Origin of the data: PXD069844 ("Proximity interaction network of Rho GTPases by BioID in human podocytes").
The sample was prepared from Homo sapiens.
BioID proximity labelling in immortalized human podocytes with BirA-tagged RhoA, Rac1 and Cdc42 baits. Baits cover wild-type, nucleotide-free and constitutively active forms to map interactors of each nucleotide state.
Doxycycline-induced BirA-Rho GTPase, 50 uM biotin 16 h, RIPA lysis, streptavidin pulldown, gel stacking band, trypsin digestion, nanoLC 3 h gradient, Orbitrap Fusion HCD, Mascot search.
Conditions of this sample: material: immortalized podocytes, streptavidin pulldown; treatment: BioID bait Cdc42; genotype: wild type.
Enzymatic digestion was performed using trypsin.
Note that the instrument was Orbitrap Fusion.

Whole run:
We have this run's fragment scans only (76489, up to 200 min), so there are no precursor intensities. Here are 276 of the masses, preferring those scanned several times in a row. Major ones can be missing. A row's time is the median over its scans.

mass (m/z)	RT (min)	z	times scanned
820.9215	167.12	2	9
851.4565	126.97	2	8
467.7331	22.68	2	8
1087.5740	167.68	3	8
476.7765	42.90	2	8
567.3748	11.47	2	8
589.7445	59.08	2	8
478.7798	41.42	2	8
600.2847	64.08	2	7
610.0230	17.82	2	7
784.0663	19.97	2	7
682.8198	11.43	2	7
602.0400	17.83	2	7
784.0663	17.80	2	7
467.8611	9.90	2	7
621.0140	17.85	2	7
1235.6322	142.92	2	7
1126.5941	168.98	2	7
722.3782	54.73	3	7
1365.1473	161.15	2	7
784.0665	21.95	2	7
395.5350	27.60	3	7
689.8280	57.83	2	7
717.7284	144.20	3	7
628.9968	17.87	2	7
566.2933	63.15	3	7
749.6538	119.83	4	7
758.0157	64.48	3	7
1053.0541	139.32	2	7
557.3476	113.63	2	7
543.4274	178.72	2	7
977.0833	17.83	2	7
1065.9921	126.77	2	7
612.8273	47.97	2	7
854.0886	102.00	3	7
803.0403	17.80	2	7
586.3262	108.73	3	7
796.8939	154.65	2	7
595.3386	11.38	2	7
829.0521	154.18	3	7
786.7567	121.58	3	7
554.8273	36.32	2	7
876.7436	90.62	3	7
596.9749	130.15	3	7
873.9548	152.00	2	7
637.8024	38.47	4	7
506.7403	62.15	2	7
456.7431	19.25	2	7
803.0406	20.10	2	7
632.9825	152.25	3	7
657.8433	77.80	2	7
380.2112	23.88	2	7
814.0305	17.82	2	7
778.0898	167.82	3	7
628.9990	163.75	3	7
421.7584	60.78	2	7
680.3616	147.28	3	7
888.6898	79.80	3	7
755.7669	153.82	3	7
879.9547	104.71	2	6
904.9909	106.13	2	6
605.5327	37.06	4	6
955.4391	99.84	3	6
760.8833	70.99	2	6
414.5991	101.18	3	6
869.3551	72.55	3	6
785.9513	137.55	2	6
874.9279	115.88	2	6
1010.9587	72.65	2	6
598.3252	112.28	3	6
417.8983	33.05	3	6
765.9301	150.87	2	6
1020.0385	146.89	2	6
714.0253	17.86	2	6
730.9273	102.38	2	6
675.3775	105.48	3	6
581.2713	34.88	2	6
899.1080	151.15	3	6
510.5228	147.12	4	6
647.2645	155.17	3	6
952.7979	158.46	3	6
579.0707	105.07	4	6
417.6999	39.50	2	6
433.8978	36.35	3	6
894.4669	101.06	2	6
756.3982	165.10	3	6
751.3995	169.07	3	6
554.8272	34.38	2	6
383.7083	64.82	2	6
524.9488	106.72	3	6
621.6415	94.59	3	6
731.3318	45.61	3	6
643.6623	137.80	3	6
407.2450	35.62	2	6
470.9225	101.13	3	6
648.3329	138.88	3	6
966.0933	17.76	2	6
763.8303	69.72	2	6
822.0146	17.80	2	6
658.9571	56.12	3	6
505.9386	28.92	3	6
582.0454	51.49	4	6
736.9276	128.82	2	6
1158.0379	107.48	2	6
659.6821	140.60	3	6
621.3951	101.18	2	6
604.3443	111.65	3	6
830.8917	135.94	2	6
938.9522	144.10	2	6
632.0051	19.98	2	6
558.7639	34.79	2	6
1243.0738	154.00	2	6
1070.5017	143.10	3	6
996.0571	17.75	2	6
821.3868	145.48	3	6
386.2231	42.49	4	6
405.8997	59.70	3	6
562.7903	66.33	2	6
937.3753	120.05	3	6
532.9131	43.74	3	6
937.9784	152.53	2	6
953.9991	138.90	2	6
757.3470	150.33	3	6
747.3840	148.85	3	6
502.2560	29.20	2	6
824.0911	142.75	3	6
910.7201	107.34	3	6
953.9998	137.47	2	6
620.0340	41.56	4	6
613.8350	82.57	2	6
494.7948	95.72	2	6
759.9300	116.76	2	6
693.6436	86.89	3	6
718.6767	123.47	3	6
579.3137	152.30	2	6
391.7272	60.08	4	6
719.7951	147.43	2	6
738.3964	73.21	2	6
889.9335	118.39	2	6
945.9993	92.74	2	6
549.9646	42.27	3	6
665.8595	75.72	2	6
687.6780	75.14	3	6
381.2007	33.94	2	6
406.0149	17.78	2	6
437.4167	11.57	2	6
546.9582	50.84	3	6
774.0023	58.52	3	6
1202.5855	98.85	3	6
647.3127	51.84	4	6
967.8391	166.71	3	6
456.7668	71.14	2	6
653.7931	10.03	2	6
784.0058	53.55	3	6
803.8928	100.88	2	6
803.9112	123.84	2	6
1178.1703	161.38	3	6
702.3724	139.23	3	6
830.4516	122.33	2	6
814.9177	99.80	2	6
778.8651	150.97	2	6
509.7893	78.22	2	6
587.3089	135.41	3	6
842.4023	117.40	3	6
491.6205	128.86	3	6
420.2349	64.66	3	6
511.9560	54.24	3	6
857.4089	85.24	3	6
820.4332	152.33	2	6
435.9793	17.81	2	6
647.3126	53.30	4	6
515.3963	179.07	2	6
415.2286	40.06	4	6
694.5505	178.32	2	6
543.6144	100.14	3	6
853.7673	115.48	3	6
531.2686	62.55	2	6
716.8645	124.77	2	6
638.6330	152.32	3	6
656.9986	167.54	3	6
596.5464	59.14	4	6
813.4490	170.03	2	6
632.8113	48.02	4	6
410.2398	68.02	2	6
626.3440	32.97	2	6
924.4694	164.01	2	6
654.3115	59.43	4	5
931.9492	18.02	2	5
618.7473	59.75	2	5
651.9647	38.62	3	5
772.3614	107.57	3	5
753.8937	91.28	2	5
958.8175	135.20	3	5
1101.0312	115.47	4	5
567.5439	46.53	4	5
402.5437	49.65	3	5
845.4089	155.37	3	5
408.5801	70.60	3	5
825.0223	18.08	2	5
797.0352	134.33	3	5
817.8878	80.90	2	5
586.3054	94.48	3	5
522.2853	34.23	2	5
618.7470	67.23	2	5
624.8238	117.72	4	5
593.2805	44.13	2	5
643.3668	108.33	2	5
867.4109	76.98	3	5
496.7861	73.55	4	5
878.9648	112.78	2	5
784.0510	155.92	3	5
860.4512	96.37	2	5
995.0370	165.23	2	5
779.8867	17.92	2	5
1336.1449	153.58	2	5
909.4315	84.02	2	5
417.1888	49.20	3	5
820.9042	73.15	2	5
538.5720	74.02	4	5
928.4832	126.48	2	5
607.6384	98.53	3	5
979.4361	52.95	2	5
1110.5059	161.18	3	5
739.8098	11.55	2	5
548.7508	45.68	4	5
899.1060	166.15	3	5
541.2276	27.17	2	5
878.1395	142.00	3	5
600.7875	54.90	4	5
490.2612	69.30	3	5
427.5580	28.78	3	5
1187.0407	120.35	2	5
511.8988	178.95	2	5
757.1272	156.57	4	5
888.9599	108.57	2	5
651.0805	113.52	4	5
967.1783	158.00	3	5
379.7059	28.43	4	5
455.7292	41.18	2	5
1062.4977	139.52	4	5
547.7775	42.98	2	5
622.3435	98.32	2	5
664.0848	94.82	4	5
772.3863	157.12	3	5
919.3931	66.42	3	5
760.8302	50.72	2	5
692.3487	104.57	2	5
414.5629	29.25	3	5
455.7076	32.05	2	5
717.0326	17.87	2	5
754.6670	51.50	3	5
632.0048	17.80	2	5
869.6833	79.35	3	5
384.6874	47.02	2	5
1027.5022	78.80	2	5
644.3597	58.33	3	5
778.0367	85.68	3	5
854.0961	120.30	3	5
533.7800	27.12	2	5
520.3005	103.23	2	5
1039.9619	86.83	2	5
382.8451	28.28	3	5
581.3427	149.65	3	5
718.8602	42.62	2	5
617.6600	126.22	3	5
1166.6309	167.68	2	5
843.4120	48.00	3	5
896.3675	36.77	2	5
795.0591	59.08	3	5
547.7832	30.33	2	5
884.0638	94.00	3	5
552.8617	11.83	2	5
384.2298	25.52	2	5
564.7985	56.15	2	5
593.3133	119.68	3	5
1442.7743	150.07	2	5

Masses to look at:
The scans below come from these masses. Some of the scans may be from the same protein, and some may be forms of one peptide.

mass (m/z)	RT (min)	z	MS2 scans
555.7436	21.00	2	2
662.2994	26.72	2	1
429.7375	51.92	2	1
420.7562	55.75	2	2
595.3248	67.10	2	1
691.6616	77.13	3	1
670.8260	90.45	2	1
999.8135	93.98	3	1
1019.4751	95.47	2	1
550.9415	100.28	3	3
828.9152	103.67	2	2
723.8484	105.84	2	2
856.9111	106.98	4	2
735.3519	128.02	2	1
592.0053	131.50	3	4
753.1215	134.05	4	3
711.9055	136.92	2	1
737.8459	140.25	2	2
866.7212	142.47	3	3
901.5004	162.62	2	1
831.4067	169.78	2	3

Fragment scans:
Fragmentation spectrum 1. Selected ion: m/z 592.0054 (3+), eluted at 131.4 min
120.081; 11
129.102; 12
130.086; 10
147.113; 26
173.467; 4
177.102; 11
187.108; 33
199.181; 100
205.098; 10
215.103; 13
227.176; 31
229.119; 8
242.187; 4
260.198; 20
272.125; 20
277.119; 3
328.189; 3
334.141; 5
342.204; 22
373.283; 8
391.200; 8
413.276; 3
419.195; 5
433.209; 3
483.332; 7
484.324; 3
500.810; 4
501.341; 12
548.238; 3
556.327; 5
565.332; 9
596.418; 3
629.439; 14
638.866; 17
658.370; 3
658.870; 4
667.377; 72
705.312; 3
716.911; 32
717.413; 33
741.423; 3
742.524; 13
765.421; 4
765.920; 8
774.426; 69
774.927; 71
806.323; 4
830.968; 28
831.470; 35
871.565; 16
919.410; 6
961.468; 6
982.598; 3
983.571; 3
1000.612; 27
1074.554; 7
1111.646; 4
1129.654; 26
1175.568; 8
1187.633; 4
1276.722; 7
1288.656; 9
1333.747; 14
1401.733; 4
Fragment annotation:
ion	m/z
y1 +K	147.113
y2 +I	260.198
y3 +I	373.283
y4 +Q	501.341
y5 +K	629.439
y6 +L	742.524
y7 +E	871.565
y8 +E	1000.612
y8^2	500.810
y9 +E	1129.654
y9^2	565.332
y10 +F	1276.722
y10^2	638.866
y11 +G	1333.747
y11^2	667.377
y12^2 +V	716.911
y13^2 +D	774.426
y14^2 +L	830.968
b2 +IL	227.176
b3 +D	342.204
b12	1401.733
y1-H2O	129.102
y1-NH3	130.086
y2-H2O	242.187
y4-H2O	483.332
y8-H2O	982.598
y9-H2O	1111.646
y9-H2O^2	556.327
y11-H2O^2	658.370
y13-H2O^2	765.421
a2	199.181
internal GF-CO	177.102
internal DV-CO	187.108
internal GF	205.098
internal DV	215.103
internal LD	229.119
internal DVG	272.125
internal FE	277.119
internal LDV	328.189
internal GFE	334.141
internal DVGF	419.195
internal VGFE	433.209
F immonium	120.081
y11-H2O^2 13C	658.870
y12^2 13C	717.413
y13^2 13C	774.927
y14^2 13C	831.470
Best candidate: ILDVGFEEELKQIIK
ID confidence: high

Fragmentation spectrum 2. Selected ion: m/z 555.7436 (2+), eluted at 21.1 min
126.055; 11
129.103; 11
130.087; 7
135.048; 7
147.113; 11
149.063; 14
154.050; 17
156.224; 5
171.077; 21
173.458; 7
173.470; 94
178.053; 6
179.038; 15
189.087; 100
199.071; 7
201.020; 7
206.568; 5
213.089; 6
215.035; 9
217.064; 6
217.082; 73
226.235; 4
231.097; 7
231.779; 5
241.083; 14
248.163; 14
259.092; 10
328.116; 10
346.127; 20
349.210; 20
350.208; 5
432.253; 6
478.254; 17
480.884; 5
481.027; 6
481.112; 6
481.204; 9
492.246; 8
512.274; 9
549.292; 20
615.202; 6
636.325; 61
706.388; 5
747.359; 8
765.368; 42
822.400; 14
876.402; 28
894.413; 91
Fragment annotation:
ion	m/z
y1 +K	147.113
y2 +T	248.163
y3 +T	349.210
y4 +E	478.254
y5 +A	549.292
y6 +S	636.325
y7 +E	765.368
y8 +E	894.413
b2 +SE	217.082
b3 +E	346.127
y1-H2O	129.103
y1-NH3	130.087
y7-H2O	747.359
y8-H2O	876.402
b2-H2O	199.071
b3-H2O	328.116
a2	189.087
internal ET-H2O	213.089
internal ET	231.097
internal EE-H2O	241.083
internal EE	259.092
Best candidate: SEEESAETTK
ID confidence: high

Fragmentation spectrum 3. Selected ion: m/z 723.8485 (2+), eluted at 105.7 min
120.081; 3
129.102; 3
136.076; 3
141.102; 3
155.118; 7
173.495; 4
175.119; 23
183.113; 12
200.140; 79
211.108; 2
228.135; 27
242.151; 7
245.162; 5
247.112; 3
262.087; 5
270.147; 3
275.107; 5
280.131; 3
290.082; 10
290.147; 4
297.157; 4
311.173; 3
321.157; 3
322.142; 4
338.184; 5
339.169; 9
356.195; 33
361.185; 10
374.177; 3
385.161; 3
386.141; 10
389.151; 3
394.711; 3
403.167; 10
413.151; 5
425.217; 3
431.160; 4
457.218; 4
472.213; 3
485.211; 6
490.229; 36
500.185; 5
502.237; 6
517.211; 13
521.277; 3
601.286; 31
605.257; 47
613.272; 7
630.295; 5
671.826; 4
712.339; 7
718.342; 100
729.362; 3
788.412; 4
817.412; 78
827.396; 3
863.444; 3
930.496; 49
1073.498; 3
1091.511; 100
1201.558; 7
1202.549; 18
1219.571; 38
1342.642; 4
Fragment annotation:
ion	m/z
y1 +R	175.119
y2 +D	290.147
y3 +A	361.185
y4 +E	490.229
y5 +D	605.257
y6 +I	718.342
y7 +V	817.412
y8 +L	930.496
y9 +C(+58.01)	1091.511
y10 +Q	1219.571
b2 +NL	228.135
b3 +Q	356.195
b4 +C(+58.01)	517.211
b5 +L	630.295
b6 +V	729.362
y9-H2O	1073.498
y10-H2O	1201.558
y10-NH3	1202.549
y10-H2O^2	601.286
b2-NH3	211.108
b3-H2O	338.184
b3-NH3	339.169
b4-NH3	500.185
b5-NH3	613.272
b6-NH3	712.339
a2	200.140
internal LQ	242.151
internal C(+58.01)L-CO	247.112
internal QC(+58.01)-CO	262.087
internal C(+58.01)L	275.107
internal QC(+58.01)	290.082
internal C(+58.01)LV	374.177
internal LQC(+58.01)	403.167
internal QC(+58.01)LV	502.237
Best candidate: NLQC(+58.01)LVIDEADR
ID confidence: high

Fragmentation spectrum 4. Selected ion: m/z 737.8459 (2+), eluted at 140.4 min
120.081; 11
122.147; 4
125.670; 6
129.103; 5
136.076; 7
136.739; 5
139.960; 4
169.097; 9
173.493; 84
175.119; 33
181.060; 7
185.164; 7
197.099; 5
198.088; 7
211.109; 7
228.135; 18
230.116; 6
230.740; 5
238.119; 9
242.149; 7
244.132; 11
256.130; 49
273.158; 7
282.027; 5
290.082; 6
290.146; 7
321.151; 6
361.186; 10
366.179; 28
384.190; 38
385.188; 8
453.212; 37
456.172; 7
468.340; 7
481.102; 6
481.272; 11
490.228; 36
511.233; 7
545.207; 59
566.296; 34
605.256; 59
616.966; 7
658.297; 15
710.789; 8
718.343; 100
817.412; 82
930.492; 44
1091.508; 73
Relative to scan 3, the neutral mass is about 27.99 Da heavier. Shared peaks include scan 3's y2, y3, y4, y5, y6, y7, y8 and y9. Shifted by that mass: that scan's b2 to 256.130, b3 to 384.190, b4 to 545.207, b5 to 658.297.
Fragment annotation:
ion	m/z
y1 +R	175.119
y2 +D	290.146
y3 +A	361.186
y4 +E	490.228
y5 +D	605.256
y6 +I	718.343
y7 +V	817.412
y8 +L	930.492
y9 +C(+58.01)	1091.508
b2 +(+27.99)-NL	256.130
b3 +Q	384.190
b4 +C(+58.01)	545.207
b5 +L	658.297
b2-H2O	238.119
b3-H2O	366.179
a2	228.135
internal LQ	242.149
internal QC(+58.01)	290.082
Best candidate: (+27.99)-NLQC(+58.01)LVIDEADR
ID confidence: fairly high

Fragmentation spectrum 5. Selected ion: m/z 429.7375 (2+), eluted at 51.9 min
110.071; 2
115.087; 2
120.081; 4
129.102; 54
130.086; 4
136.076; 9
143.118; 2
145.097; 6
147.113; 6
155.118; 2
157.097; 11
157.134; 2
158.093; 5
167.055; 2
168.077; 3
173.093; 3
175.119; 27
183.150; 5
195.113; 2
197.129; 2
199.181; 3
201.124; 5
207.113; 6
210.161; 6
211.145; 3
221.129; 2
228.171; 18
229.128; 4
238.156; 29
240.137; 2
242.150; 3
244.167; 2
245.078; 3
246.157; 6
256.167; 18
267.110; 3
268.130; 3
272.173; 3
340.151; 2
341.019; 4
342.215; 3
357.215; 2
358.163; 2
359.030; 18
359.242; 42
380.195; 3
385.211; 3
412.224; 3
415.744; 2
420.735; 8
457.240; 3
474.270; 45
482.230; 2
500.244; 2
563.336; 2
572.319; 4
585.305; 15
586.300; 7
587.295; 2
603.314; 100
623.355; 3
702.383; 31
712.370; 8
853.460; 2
Fragment annotation:
ion	m/z
y1 +R	175.119
y2 +A	246.157
y3 +L	359.242
y4 +D	474.270
y5 +E	603.314
y6 +V	702.383
b1 +(+27.99)-K	157.097
b2 +V	256.167
b3 +E	385.211
b4 +D	500.244
y1-NH3	158.093
y2-NH3	229.128
y3-NH3	342.215
y4-NH3	457.240
y5-H2O	585.305
b2-H2O	238.156
b4-H2O	482.230
a1	129.102
a2	228.171
a3	357.215
precursor-H2O^2	420.735
internal ED	245.078
internal EDL-H2O	340.151
internal EDL	358.163
Best candidate: (+27.99)-KVEDLAR
ID confidence: medium
Alternative assignments: K(+27.99)VEDLAR (very low)
The doubt is over which residue is modified.

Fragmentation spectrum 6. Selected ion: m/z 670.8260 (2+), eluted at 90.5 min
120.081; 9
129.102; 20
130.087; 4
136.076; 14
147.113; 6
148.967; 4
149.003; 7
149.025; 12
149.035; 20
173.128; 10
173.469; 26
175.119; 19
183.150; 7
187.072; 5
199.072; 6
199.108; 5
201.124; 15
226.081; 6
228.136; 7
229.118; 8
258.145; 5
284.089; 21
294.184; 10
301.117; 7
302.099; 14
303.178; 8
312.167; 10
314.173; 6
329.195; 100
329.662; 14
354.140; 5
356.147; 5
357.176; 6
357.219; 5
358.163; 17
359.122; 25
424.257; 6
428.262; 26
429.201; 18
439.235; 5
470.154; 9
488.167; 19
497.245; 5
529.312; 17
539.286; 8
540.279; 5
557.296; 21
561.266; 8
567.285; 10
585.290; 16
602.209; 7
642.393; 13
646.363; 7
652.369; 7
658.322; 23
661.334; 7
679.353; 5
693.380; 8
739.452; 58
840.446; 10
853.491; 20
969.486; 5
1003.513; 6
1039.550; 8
Fragment annotation:
ion	m/z
y1 +R	175.119
y3 +PG	329.195
y4 +V	428.262
y5 +T	529.312
y6 +L	642.393
y7 +P	739.452
y8 +N	853.491
y10 +GE	1039.550
b3 +(+27.99)-GSE	302.099
b4 +G	359.122
b5 +E	488.167
b6 +N	602.209
y3-NH3	312.167
b3-H2O	284.089
b5-H2O	470.154
internal TV-CO	173.128
internal EG	187.072
internal TV	201.124
internal GEN	301.117
Best candidate: (+27.99)-GSEGENPLTVPGR
ID confidence: fairly high

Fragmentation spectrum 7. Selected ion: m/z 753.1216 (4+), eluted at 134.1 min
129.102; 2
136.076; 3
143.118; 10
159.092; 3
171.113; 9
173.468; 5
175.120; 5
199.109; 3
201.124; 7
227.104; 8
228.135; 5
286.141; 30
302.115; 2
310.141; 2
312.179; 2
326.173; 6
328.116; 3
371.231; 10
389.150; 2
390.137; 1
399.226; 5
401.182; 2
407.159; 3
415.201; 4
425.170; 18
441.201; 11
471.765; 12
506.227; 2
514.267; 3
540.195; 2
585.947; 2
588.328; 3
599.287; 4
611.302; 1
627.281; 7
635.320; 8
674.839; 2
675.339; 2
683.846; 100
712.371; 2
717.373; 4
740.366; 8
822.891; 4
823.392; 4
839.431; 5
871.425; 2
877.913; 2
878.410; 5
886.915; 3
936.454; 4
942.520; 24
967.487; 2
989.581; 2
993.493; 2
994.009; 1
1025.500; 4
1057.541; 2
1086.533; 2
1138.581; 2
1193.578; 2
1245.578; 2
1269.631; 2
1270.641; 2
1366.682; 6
Fragment annotation:
ion	m/z
y1 +R	175.120
y2 +H	312.179
y4 +YI	588.328
y5 +E	717.373
y7 +PK	942.520
y7^2	471.765
y8 +D	1057.541
y10 +PD	1269.631
y10^2	635.320
y11 +P	1366.682
y11^2	683.846
y13^2 +YD	822.891
y14^2 +Q	886.915
y15^2 +V	936.454
b2 +GL	171.113
b3 +D	286.141
b4 +I	399.226
b9	1025.500
b10 +I	1138.581
y11-H2O^2	674.839
y11-NH3^2	675.339
y14-H2O^2	877.913
y14-NH3^2	878.410
a2	143.118
a4	371.231
internal PE-CO	199.109
internal PE	227.104
internal VQ	228.135
internal DW	302.115
internal DPP	310.141
internal DIP	326.173
internal PDD	328.116
internal VDW	401.182
internal QYD	407.159
internal DWI	415.201
internal DPPD	425.170
internal PEVD	441.201
internal VQYD	506.227
internal VDWI	514.267
internal PEVDW	627.281
internal PEVDWI	740.366
Y immonium	136.076
W immonium	159.092
y13^2 13C	823.392
y10 13C	1270.641
Best candidate: GLDIPEVDWIVQYDPPDDPKEYIHR
ID confidence: high

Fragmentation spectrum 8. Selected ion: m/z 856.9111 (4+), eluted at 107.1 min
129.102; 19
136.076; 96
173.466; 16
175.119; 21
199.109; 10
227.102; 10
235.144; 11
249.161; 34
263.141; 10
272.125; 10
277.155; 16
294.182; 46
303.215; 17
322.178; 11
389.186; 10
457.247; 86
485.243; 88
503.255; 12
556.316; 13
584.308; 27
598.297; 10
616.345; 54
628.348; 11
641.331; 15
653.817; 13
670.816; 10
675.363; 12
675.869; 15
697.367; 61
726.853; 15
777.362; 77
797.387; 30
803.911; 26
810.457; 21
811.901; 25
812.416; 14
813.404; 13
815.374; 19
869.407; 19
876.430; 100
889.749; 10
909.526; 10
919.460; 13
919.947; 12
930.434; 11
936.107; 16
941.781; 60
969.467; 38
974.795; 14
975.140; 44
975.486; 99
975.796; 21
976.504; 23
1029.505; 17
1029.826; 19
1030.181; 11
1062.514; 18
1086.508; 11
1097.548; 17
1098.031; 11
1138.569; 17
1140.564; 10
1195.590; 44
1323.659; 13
Fragment annotation:
ion	m/z
y1 +R	175.119
y2 +K	303.215
y5 +PSE	616.345
y6 +C(+58.01)	777.362
y6^2	389.186
y7 +V	876.430
y8 +V	975.486
y9 +Y	1138.569
y10 +G	1195.590
y10^2	598.297
y11 +Q	1323.659
y12^2 +E	726.853
y14^2 +GL	811.901
y15^2 +D	869.407
y17^2 +TV	969.467
y20^2 +ANA	1097.548
y24^3	889.749
y26^3 +GV	941.781
y27^3 +V	974.795
b2 +EP	227.102
b4 +LY	503.255
b18^2	930.434
y11-NH3^2	653.817
b3-H2O	322.178
b4-H2O	485.243
b5-H2O	584.308
b6-H2O	641.331
a2	199.109
internal YV-CO	235.144
internal LY-CO	249.161
internal YV	263.141
internal GVD	272.125
internal LY	277.155
Y immonium	136.076
Best candidate: EPLYVGVDDDKANATVDGLEQGYVVC(+58.01)PSEKR
ID confidence: high

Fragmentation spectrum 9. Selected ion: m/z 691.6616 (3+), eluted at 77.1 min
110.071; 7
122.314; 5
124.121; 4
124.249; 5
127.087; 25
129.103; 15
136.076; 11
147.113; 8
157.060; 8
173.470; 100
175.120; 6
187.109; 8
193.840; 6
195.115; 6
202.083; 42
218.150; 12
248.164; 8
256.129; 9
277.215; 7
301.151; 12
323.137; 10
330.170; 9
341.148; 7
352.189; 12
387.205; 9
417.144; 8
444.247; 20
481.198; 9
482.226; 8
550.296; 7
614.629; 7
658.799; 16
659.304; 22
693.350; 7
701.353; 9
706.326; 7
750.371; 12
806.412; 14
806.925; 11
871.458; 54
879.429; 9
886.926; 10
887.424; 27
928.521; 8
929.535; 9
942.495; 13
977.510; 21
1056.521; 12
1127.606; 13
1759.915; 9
Fragment annotation:
ion	m/z
y1 +K	147.113
y2 +A	218.150
y4 +PE	444.247
y6 +EQ	701.353
y8 +YL	977.510
y14^2	806.412
y15^2 +C(+58.01)	886.926
b2 +SN	202.083
b3 +V	301.151
y1-H2O	129.103
y3-NH3	330.170
H immonium	110.071
Y immonium	136.076
Best candidate: SNVC(+58.01)INGNHVYLEQPEAK
ID confidence: fairly high

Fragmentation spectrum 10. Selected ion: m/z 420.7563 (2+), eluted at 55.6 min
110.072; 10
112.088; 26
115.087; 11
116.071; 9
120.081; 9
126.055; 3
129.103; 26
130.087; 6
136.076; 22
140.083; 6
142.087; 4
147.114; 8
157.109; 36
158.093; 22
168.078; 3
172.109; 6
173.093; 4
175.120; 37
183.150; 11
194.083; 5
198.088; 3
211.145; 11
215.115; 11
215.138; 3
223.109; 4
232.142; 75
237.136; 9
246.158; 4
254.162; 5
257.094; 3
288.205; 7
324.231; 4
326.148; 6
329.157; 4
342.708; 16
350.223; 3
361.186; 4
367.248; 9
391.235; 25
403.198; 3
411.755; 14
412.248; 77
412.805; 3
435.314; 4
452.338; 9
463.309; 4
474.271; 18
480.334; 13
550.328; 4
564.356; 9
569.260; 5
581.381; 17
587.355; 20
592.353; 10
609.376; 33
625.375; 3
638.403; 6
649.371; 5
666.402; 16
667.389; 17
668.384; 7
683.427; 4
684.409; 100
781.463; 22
Fragment annotation:
ion	m/z
y1 +R	175.120
y2 +G	232.142
y3 +E	361.186
y4 +L	474.271
y5 +L	587.355
y6 +P	684.409
y6^2	342.708
b2 +RP	254.162
b3 +L	367.248
b4 +L	480.334
b5 +E	609.376
b6 +G	666.402
y1-H2O	157.109
y1-NH3	158.093
y2-NH3	215.115
b2-NH3	237.136
b3-NH3	350.223
b4-NH3	463.309
b5-NH3	592.353
b6-NH3	649.371
a4	452.338
a5	581.381
a6	638.403
precursor-H2O^2	411.755
precursor-NH3^2	412.248
internal PL-CO	183.150
internal PL	211.145
internal PLL	324.231
R-NH3 immonium	112.088
Best candidate: RPLLEGR
ID confidence: high

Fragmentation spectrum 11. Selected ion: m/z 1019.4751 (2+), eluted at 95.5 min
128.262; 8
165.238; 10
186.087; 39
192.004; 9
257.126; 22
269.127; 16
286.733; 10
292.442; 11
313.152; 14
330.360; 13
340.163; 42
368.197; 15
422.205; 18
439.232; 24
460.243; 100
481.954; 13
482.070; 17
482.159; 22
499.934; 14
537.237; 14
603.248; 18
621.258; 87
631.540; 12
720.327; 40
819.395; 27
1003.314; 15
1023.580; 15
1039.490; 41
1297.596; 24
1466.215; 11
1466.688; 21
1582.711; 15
Fragment annotation:
ion	m/z
y4	460.243
y5 +C(+58.01)	621.258
y6 +V	720.327
y7 +V	819.395
y9 +GY	1039.490
y13	1466.688
b2 +AN	186.087
b3 +A	257.126
y5-H2O	603.248
b4-H2O	340.163
b5-H2O	439.232
Best candidate: ANATVDGLEQGYVVC(+58.01)PSEK
ID confidence: fairly high

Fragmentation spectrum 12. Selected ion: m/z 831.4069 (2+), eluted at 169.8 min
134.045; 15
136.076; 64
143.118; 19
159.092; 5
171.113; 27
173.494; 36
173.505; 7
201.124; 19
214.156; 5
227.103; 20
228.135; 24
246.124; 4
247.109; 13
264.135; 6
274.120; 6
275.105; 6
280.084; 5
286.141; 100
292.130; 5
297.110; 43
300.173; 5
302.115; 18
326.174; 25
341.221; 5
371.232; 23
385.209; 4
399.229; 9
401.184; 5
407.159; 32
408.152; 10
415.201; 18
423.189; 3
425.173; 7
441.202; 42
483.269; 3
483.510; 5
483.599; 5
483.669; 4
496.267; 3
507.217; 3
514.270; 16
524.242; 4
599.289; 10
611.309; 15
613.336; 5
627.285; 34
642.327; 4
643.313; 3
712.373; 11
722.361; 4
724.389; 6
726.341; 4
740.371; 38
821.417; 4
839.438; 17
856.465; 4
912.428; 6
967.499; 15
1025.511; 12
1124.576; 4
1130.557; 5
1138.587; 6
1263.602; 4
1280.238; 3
Against scan 7, this peptide measures about 1347.66 Da lighter. Shared peaks include that scan's b2, b3, b4, b9 and b10.
Fragment annotation:
ion	m/z
y1 +D	134.045
y2 +Y	297.110
y3 +Q	425.173
y4 +V	524.242
y10	1263.602
b2 +GL	171.113
b3 +D	286.141
b4 +I	399.229
b5 +P	496.267
b7 +EV	724.389
b9 +DW	1025.511
b10 +I	1138.587
y3-H2O	407.159
y4-NH3	507.217
b8-H2O	821.417
a2	143.118
a4	371.232
internal PE	227.103
internal VQ	228.135
internal QY-CO	264.135
internal DW-CO	274.120
internal QY	292.130
internal WI	300.173
internal DW	302.115
internal DIP	326.174
internal IVQ	341.221
internal VDW	401.184
internal DWI	415.201
internal PEVD	441.202
internal VDWI	514.270
internal PEVDW	627.285
internal PEVDWI	740.371
Y immonium	136.076
W immonium	159.092
Best candidate: GLDIPEVDWIVQYD
ID confidence: high

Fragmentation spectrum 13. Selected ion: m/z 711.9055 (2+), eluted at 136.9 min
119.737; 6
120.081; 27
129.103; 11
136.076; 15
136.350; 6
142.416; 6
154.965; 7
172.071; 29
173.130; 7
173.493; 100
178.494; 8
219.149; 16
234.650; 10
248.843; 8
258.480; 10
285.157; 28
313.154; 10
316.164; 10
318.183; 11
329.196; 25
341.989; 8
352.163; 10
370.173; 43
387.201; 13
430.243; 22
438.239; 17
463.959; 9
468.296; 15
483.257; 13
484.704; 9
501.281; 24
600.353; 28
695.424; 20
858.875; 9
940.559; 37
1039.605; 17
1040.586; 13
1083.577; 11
Fragment annotation:
ion	m/z
y3 +PGR	329.196
y4 +T	430.243
y5 +A	501.281
y6 +V	600.353
y9 +NII	940.559
b3 +(+27.99)-LGN	313.154
b4 +G	370.173
b5 +I	483.257
y7-H2O	695.424
b4-H2O	352.163
a3	285.157
Best candidate: (+27.99)-LGNGINIIVATPGR
ID confidence: fairly high

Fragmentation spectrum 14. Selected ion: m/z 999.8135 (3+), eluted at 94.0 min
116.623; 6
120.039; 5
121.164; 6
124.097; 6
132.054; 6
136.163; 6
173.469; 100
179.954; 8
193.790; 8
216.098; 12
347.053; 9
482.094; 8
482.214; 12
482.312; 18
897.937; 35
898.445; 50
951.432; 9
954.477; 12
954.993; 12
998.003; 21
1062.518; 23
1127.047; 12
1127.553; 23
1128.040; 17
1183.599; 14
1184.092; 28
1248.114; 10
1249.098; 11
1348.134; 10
Fragment annotation:
ion	m/z
y15^2	897.937
y16^2 +L	954.477
y17^2 +S	998.003
y18^2 +E	1062.518
y19^2 +E	1127.047
y20^2 +L	1183.599
y21^2 +E	1248.114
y23^2 +SL	1348.134
b2 +NT	216.098
y15^2 13C	898.445
y19^2 13C	1127.553
y20^2 13C	1184.092
Best candidate: NTSSLELEESLPEQPETGRQEEELPR
ID confidence: fairly high

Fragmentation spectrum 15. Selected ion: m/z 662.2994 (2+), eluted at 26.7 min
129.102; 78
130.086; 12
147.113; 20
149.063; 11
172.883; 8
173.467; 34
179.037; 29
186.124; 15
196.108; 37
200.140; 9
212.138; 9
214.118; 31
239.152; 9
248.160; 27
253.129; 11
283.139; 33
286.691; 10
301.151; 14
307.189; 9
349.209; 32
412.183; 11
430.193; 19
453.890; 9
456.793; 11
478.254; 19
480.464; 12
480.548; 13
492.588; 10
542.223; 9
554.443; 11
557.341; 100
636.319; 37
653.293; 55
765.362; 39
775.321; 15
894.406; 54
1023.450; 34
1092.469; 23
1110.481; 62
Compared with scan 2, this peptide measures about 213.11 Da heavier. Recurring here: that scan's y1, y2, y3, y4, y6, y7 and y8. Moved by the same mass: that scan's b2 to 430.193 (b4 here).
Fragment annotation:
ion	m/z
y1 +K	147.113
y2 +T	248.160
y3 +T	349.209
y4 +E	478.254
y6 +SA	636.319
y7 +E	765.362
y8 +E	894.406
y9 +E	1023.450
y10 +S	1110.481
b2 +(+27.99)-GK	214.118
b3 +S	301.151
b4 +E	430.193
b7 +EES	775.321
y1-H2O	129.102
y1-NH3	130.086
y10-H2O	1092.469
b2-H2O	196.108
b3-H2O	283.139
b4-H2O	412.183
a2	186.124
precursor-H2O^2	653.293
Best candidate: (+27.99)-GKSEEESAETTK
ID confidence: fairly high

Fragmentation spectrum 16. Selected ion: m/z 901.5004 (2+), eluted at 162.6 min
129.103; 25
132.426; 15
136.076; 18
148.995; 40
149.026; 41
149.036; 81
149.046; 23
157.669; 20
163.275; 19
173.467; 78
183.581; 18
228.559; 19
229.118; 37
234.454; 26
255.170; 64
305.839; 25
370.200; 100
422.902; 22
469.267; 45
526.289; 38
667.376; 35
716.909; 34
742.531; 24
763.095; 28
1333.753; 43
Fragment annotation:
ion	m/z
y6	742.531
y11	1333.753
y11^2	667.376
y12^2 +V	716.909
b2 +(+27.99)-IL	255.170
b3 +D	370.200
b4 +V	469.267
b5 +G	526.289
y1-H2O	129.103
internal LD	229.118
Best candidate: (+27.99)-ILDVGFEEELKQIIK
ID confidence: low

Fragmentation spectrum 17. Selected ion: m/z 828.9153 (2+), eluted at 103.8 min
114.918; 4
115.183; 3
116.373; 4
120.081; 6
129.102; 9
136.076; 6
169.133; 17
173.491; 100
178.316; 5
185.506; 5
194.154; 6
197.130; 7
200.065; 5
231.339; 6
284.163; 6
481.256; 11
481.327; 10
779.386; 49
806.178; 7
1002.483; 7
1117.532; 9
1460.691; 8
Fragment annotation:
ion	m/z
y9	1002.483
y10 +D	1117.532
y13 +PFV	1460.691
y14^2 +P	779.386
b2 +VP	197.130
y1-H2O	129.102
a2	169.133
F immonium	120.081
Best candidate: VPPFVDLNVNS(+27.99)NEGK
ID confidence: very low

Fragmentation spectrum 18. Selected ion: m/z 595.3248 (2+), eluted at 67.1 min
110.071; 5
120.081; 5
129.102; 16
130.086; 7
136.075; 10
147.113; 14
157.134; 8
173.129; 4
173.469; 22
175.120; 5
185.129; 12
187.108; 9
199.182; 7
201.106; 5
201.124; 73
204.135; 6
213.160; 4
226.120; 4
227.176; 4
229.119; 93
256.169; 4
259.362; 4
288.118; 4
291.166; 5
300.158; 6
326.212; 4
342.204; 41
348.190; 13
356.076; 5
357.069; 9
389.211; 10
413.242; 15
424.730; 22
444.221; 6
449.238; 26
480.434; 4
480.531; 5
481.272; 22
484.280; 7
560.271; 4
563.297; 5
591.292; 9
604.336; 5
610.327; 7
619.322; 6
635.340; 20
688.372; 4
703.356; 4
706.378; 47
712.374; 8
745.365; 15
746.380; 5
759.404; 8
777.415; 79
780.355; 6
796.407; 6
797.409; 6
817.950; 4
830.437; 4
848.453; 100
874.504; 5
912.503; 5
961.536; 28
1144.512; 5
Fragment annotation:
ion	m/z
y1 +K	147.113
y2 +G	204.135
y3 +S	291.166
y4 +G	348.190
y5 +T	449.238
y6 +K(+58.01)	635.340
y7 +A	706.378
y8 +A	777.415
y8^2	389.211
y9 +A	848.453
y9^2	424.730
y10 +L	961.536
y10^2	481.272
b2 +DL	229.119
b3 +L	342.204
b4 +A	413.242
b5 +A	484.280
y1-H2O	129.102
y1-NH3	130.086
y2-NH3	187.108
y7-H2O	688.372
y8-H2O	759.404
y9-H2O	830.437
a2	201.124
internal LA-CO	157.134
internal LA	185.129
internal LL-CO	199.182
internal LL	227.176
internal LAA	256.169
Best candidate: DLLAAAK(+58.01)TGSGK
ID confidence: medium

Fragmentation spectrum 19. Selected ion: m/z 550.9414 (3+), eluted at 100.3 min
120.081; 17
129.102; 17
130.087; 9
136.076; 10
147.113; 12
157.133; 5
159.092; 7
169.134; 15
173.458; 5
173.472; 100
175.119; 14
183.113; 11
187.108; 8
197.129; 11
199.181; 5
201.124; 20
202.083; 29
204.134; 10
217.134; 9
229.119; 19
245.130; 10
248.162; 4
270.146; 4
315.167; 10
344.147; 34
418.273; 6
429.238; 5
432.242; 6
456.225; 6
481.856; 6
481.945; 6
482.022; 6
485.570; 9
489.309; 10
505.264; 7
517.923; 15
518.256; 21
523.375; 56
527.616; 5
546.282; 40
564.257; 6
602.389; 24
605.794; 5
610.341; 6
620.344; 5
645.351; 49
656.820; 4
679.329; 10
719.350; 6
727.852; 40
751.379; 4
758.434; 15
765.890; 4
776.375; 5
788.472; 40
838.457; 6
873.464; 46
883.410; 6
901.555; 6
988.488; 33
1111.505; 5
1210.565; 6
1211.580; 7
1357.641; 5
Fragment annotation:
ion	m/z
y1 +K	147.113
y2 +G	204.134
y10	1111.505
y11 +V	1210.565
y11^2	605.794
y12 +F	1357.641
y12^2	679.329
y13^2 +P	727.852
y13^3	485.570
y14^2 +P	776.375
y14^3	517.923
b2 +VP	197.129
y1-H2O	129.102
y1-NH3	130.087
y2-NH3	187.108
y3-H2O	315.167
a2	169.134
F immonium	120.081
y14^3 13C	518.256
Best candidate: VPPFVDLNVNSNEGK with a sodium ion in place of a proton (+21.982 Da); the site is not settled
ID confidence: fairly high

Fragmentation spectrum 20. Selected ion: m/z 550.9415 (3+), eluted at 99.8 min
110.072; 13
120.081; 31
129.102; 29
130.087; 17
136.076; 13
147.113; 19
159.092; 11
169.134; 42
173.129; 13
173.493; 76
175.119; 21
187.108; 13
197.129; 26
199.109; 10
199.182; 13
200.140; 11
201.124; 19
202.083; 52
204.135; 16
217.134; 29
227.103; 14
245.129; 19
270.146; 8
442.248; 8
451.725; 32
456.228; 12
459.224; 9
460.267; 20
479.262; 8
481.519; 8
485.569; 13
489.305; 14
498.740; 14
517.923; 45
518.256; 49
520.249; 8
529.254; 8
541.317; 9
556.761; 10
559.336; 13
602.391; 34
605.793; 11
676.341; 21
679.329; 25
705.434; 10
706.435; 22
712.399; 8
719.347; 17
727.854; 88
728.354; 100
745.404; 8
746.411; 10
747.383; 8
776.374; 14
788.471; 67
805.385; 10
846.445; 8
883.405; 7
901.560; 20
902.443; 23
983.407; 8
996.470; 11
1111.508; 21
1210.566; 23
The same precursor as scan 19. A modification may sit on another residue here, which would move the fragments between the two sites. Shared peaks include scan 19's y10, y11, y11^2, y12^2, y13^2, y13^3, y14^2 and y14^3.
Fragment annotation:
ion	m/z
y1 +K	147.113
y2 +G	204.135
y8	883.405
y9 +L	996.470
y9^2	498.740
y10 +D	1111.508
y11 +V	1210.566
y11^2	605.793
y12^2 +F	679.329
y13^2 +P	727.854
y13^3	485.569
y14^2 +P	776.374
y14^3	517.923
b2 +VP	197.129
y1-H2O	129.102
y1-NH3	130.087
y2-NH3	187.108
y13-NH3^2	719.347
a2	169.134
internal PFVD	459.224
F immonium	120.081
y14^3 13C	518.256
y13^2 13C	728.354
Best candidate: VPPFVDLNVNSNEGK with a sodium ion in place of a proton (+21.982 Da) (unlocalised)
ID confidence: fairly high

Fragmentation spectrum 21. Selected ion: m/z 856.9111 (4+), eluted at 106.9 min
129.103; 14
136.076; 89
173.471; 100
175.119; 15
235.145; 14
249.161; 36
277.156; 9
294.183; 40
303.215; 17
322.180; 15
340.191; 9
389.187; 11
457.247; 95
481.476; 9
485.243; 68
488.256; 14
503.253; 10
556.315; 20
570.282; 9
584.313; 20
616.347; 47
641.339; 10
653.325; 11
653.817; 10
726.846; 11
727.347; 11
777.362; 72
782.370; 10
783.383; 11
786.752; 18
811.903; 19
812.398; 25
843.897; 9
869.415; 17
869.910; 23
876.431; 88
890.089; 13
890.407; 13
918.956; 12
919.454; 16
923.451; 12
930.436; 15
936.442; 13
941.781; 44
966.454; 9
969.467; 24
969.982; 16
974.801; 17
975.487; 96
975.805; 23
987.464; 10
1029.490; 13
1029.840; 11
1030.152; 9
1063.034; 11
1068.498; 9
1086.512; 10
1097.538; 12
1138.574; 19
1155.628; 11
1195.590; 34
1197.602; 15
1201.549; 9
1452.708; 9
The same precursor as scan 8 and at about the same time. The peaks in common include scan 8's y10, y12^2, y14^2, y15^2, y17^2, y20^2, y26^3 and y27^3.
Fragment annotation:
ion	m/z
y1 +R	175.119
y2 +K	303.215
y5 +PSE	616.347
y6 +C(+58.01)	777.362
y6^2	389.187
y7 +V	876.431
y8 +V	975.487
y8^2	488.256
y9 +Y	1138.574
y10 +G	1195.590
y12^2 +EQ	726.846
y13^2 +L	783.383
y14^2 +G	811.903
y15^2 +D	869.415
y16^2 +V	918.956
y17^2 +T	969.467
y20^2 +ANA	1097.538
y26^3	941.781
y27^3 +V	974.801
b3 +EPL	340.191
b4 +Y	503.253
b18^2	930.436
y11-H2O^2	653.325
y11-NH3^2	653.817
y27-H2O^2	1452.708
b3-H2O	322.180
b4-H2O	485.243
b5-H2O	584.313
b6-H2O	641.339
internal LY-CO	249.161
internal LY	277.156
Y immonium	136.076
y12^2 13C	727.347
y14^2 13C	812.398
y15^2 13C	869.910
y16^2 13C	919.454
Best candidate: EPLYVGVDDDKANATVDGLEQGYVVC(+58.01)PSEKR
ID confidence: high

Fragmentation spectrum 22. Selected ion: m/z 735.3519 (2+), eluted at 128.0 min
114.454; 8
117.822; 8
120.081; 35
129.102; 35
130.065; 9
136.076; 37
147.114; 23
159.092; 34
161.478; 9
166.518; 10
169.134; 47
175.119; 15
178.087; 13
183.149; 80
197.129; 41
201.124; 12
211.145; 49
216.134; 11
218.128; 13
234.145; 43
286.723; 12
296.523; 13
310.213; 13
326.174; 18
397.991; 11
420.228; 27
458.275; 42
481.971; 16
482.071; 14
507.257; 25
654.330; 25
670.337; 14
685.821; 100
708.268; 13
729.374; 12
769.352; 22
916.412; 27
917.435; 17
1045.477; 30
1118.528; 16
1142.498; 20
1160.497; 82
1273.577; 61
Fragment annotation:
ion	m/z
y1 +K	147.114
y2 +S	234.145
y3 +W	420.228
y4 +S	507.257
y5 +F	654.330
y6 +D	769.352
y7 +F	916.412
y8 +E	1045.477
y9 +S(+27.99)	1160.497
y10 +L	1273.577
y11^2 +P	685.821
b2 +VP	197.129
b3 +L	310.213
y1-H2O	129.102
y2-H2O	216.134
y9-H2O	1142.498
a2	169.134
internal PL-CO	183.149
internal PL	211.145
internal PLS(+27.99)	326.174
F immonium	120.081
W immonium	159.092
Best candidate: VPLS(+27.99)EFDFSWSK
ID confidence: fairly high

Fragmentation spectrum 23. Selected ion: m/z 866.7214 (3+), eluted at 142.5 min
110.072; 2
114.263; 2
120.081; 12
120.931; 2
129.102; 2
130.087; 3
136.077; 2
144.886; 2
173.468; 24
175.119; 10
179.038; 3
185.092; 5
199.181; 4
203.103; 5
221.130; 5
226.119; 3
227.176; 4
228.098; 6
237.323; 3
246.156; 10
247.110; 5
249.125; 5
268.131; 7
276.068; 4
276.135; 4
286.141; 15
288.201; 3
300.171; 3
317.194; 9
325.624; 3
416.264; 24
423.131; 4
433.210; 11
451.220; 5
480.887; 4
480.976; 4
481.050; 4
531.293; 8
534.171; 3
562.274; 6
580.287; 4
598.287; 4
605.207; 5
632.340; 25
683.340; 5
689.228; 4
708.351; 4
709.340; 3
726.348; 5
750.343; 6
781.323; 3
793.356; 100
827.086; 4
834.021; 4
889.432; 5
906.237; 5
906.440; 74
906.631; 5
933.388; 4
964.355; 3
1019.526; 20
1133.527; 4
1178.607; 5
Fragment annotation:
ion	m/z
y1 +R	175.119
y2 +A	246.156
y3 +A	317.194
y4 +V	416.264
y5 +D	531.293
y6 +T	632.340
y7 +C(+58.01)	793.356
y8 +L	906.440
y9 +L	1019.526
b2 +TT	203.103
b4 +TF	451.220
b5 +F	598.287
b6 +Q	726.348
y3-NH3	300.171
b2-H2O	185.092
b3-H2O	286.141
b4-H2O	433.210
b5-H2O	580.287
internal LL-CO	199.181
internal TF-CO	221.130
internal LL	227.176
internal TF	249.125
internal C(+58.01)N	276.068
internal FQ	276.135
F immonium	120.081
Best candidate: TTTFFQFC(+58.01)NADSGTLLC(+58.01)TDVAAR
ID confidence: high

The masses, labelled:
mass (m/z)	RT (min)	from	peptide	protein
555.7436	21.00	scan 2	SEEESAETTK	DDX18
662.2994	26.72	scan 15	(+27.99)-GKSEEESAETTK	DDX18
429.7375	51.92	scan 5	(+27.99)-KVEDLAR (site uncertain)	DDX18
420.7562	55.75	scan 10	RPLLEGR	DDX18 (or a close relative)
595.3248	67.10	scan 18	DLLAAAK(+58.01)TGSGK (uncertain)	DDX18, if the peptide is right
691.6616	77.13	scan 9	SNVC(+58.01)INGNHVYLEQPEAK	RAB11FIP1
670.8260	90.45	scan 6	(+27.99)-GSEGENPLTVPGR	RAB11FIP1
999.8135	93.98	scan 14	NTSSLELEESLPEQPETGRQEEELPR	RAB11FIP1
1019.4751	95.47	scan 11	ANATVDGLEQGYVVC(+58.01)PSEK	DDX18
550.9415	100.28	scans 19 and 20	VPPFVDLNVNSNEGK and a sodium ion in place of a proton (+21.982 Da), position not fixed by the fragments	DDX18
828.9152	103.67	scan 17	VPPFVDLNVNS(+27.99)NEGK (only a guess)	DDX18, if the peptide is right
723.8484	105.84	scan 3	NLQC(+58.01)LVIDEADR	DDX18
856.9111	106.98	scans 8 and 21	EPLYVGVDDDKANATVDGLEQGYVVC(+58.01)PSEKR	DDX18
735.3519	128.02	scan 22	VPLS(+27.99)EFDFSWSK	DDX18
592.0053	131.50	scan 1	ILDVGFEEELKQIIK	DDX18
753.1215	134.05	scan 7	GLDIPEVDWIVQYDPPDDPKEYIHR	DDX18
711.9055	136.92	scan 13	(+27.99)-LGNGINIIVATPGR	DDX18
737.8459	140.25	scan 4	(+27.99)-NLQC(+58.01)LVIDEADR	DDX18
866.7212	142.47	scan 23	TTTFFQFC(+58.01)NADSGTLLC(+58.01)TDVAAR	DDX18
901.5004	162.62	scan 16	(+27.99)-ILDVGFEEELKQIIK (only a guess)	DDX18, if the peptide is right
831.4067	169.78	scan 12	GLDIPEVDWIVQYD	DDX18

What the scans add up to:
- Scans 1, 2, 3, 4, 5, 7, 8, 10, 11, 12, 13, 15, 19, 20, 21, 22 and 23: 14 peptides of ATP-dependent RNA helicase DDX18 (DDX18, Q9NVP1). These scans cover residues 134-145, 211-217, 298-311, 326-352, 370-376, 382-412, 465-512, 546-557 and 617-631 of its 670 residues. 1 of the peptides could also come from a close relative. Scans 16, 17 and 18 may belong here too.
- Scans 6, 9 and 14: 3 peptides of Rab11 family-interacting protein 1 (RAB11FIP1, Q6WKZ4). These scans cover residues 315-332, 449-461 and 683-708 of its 1283 residues.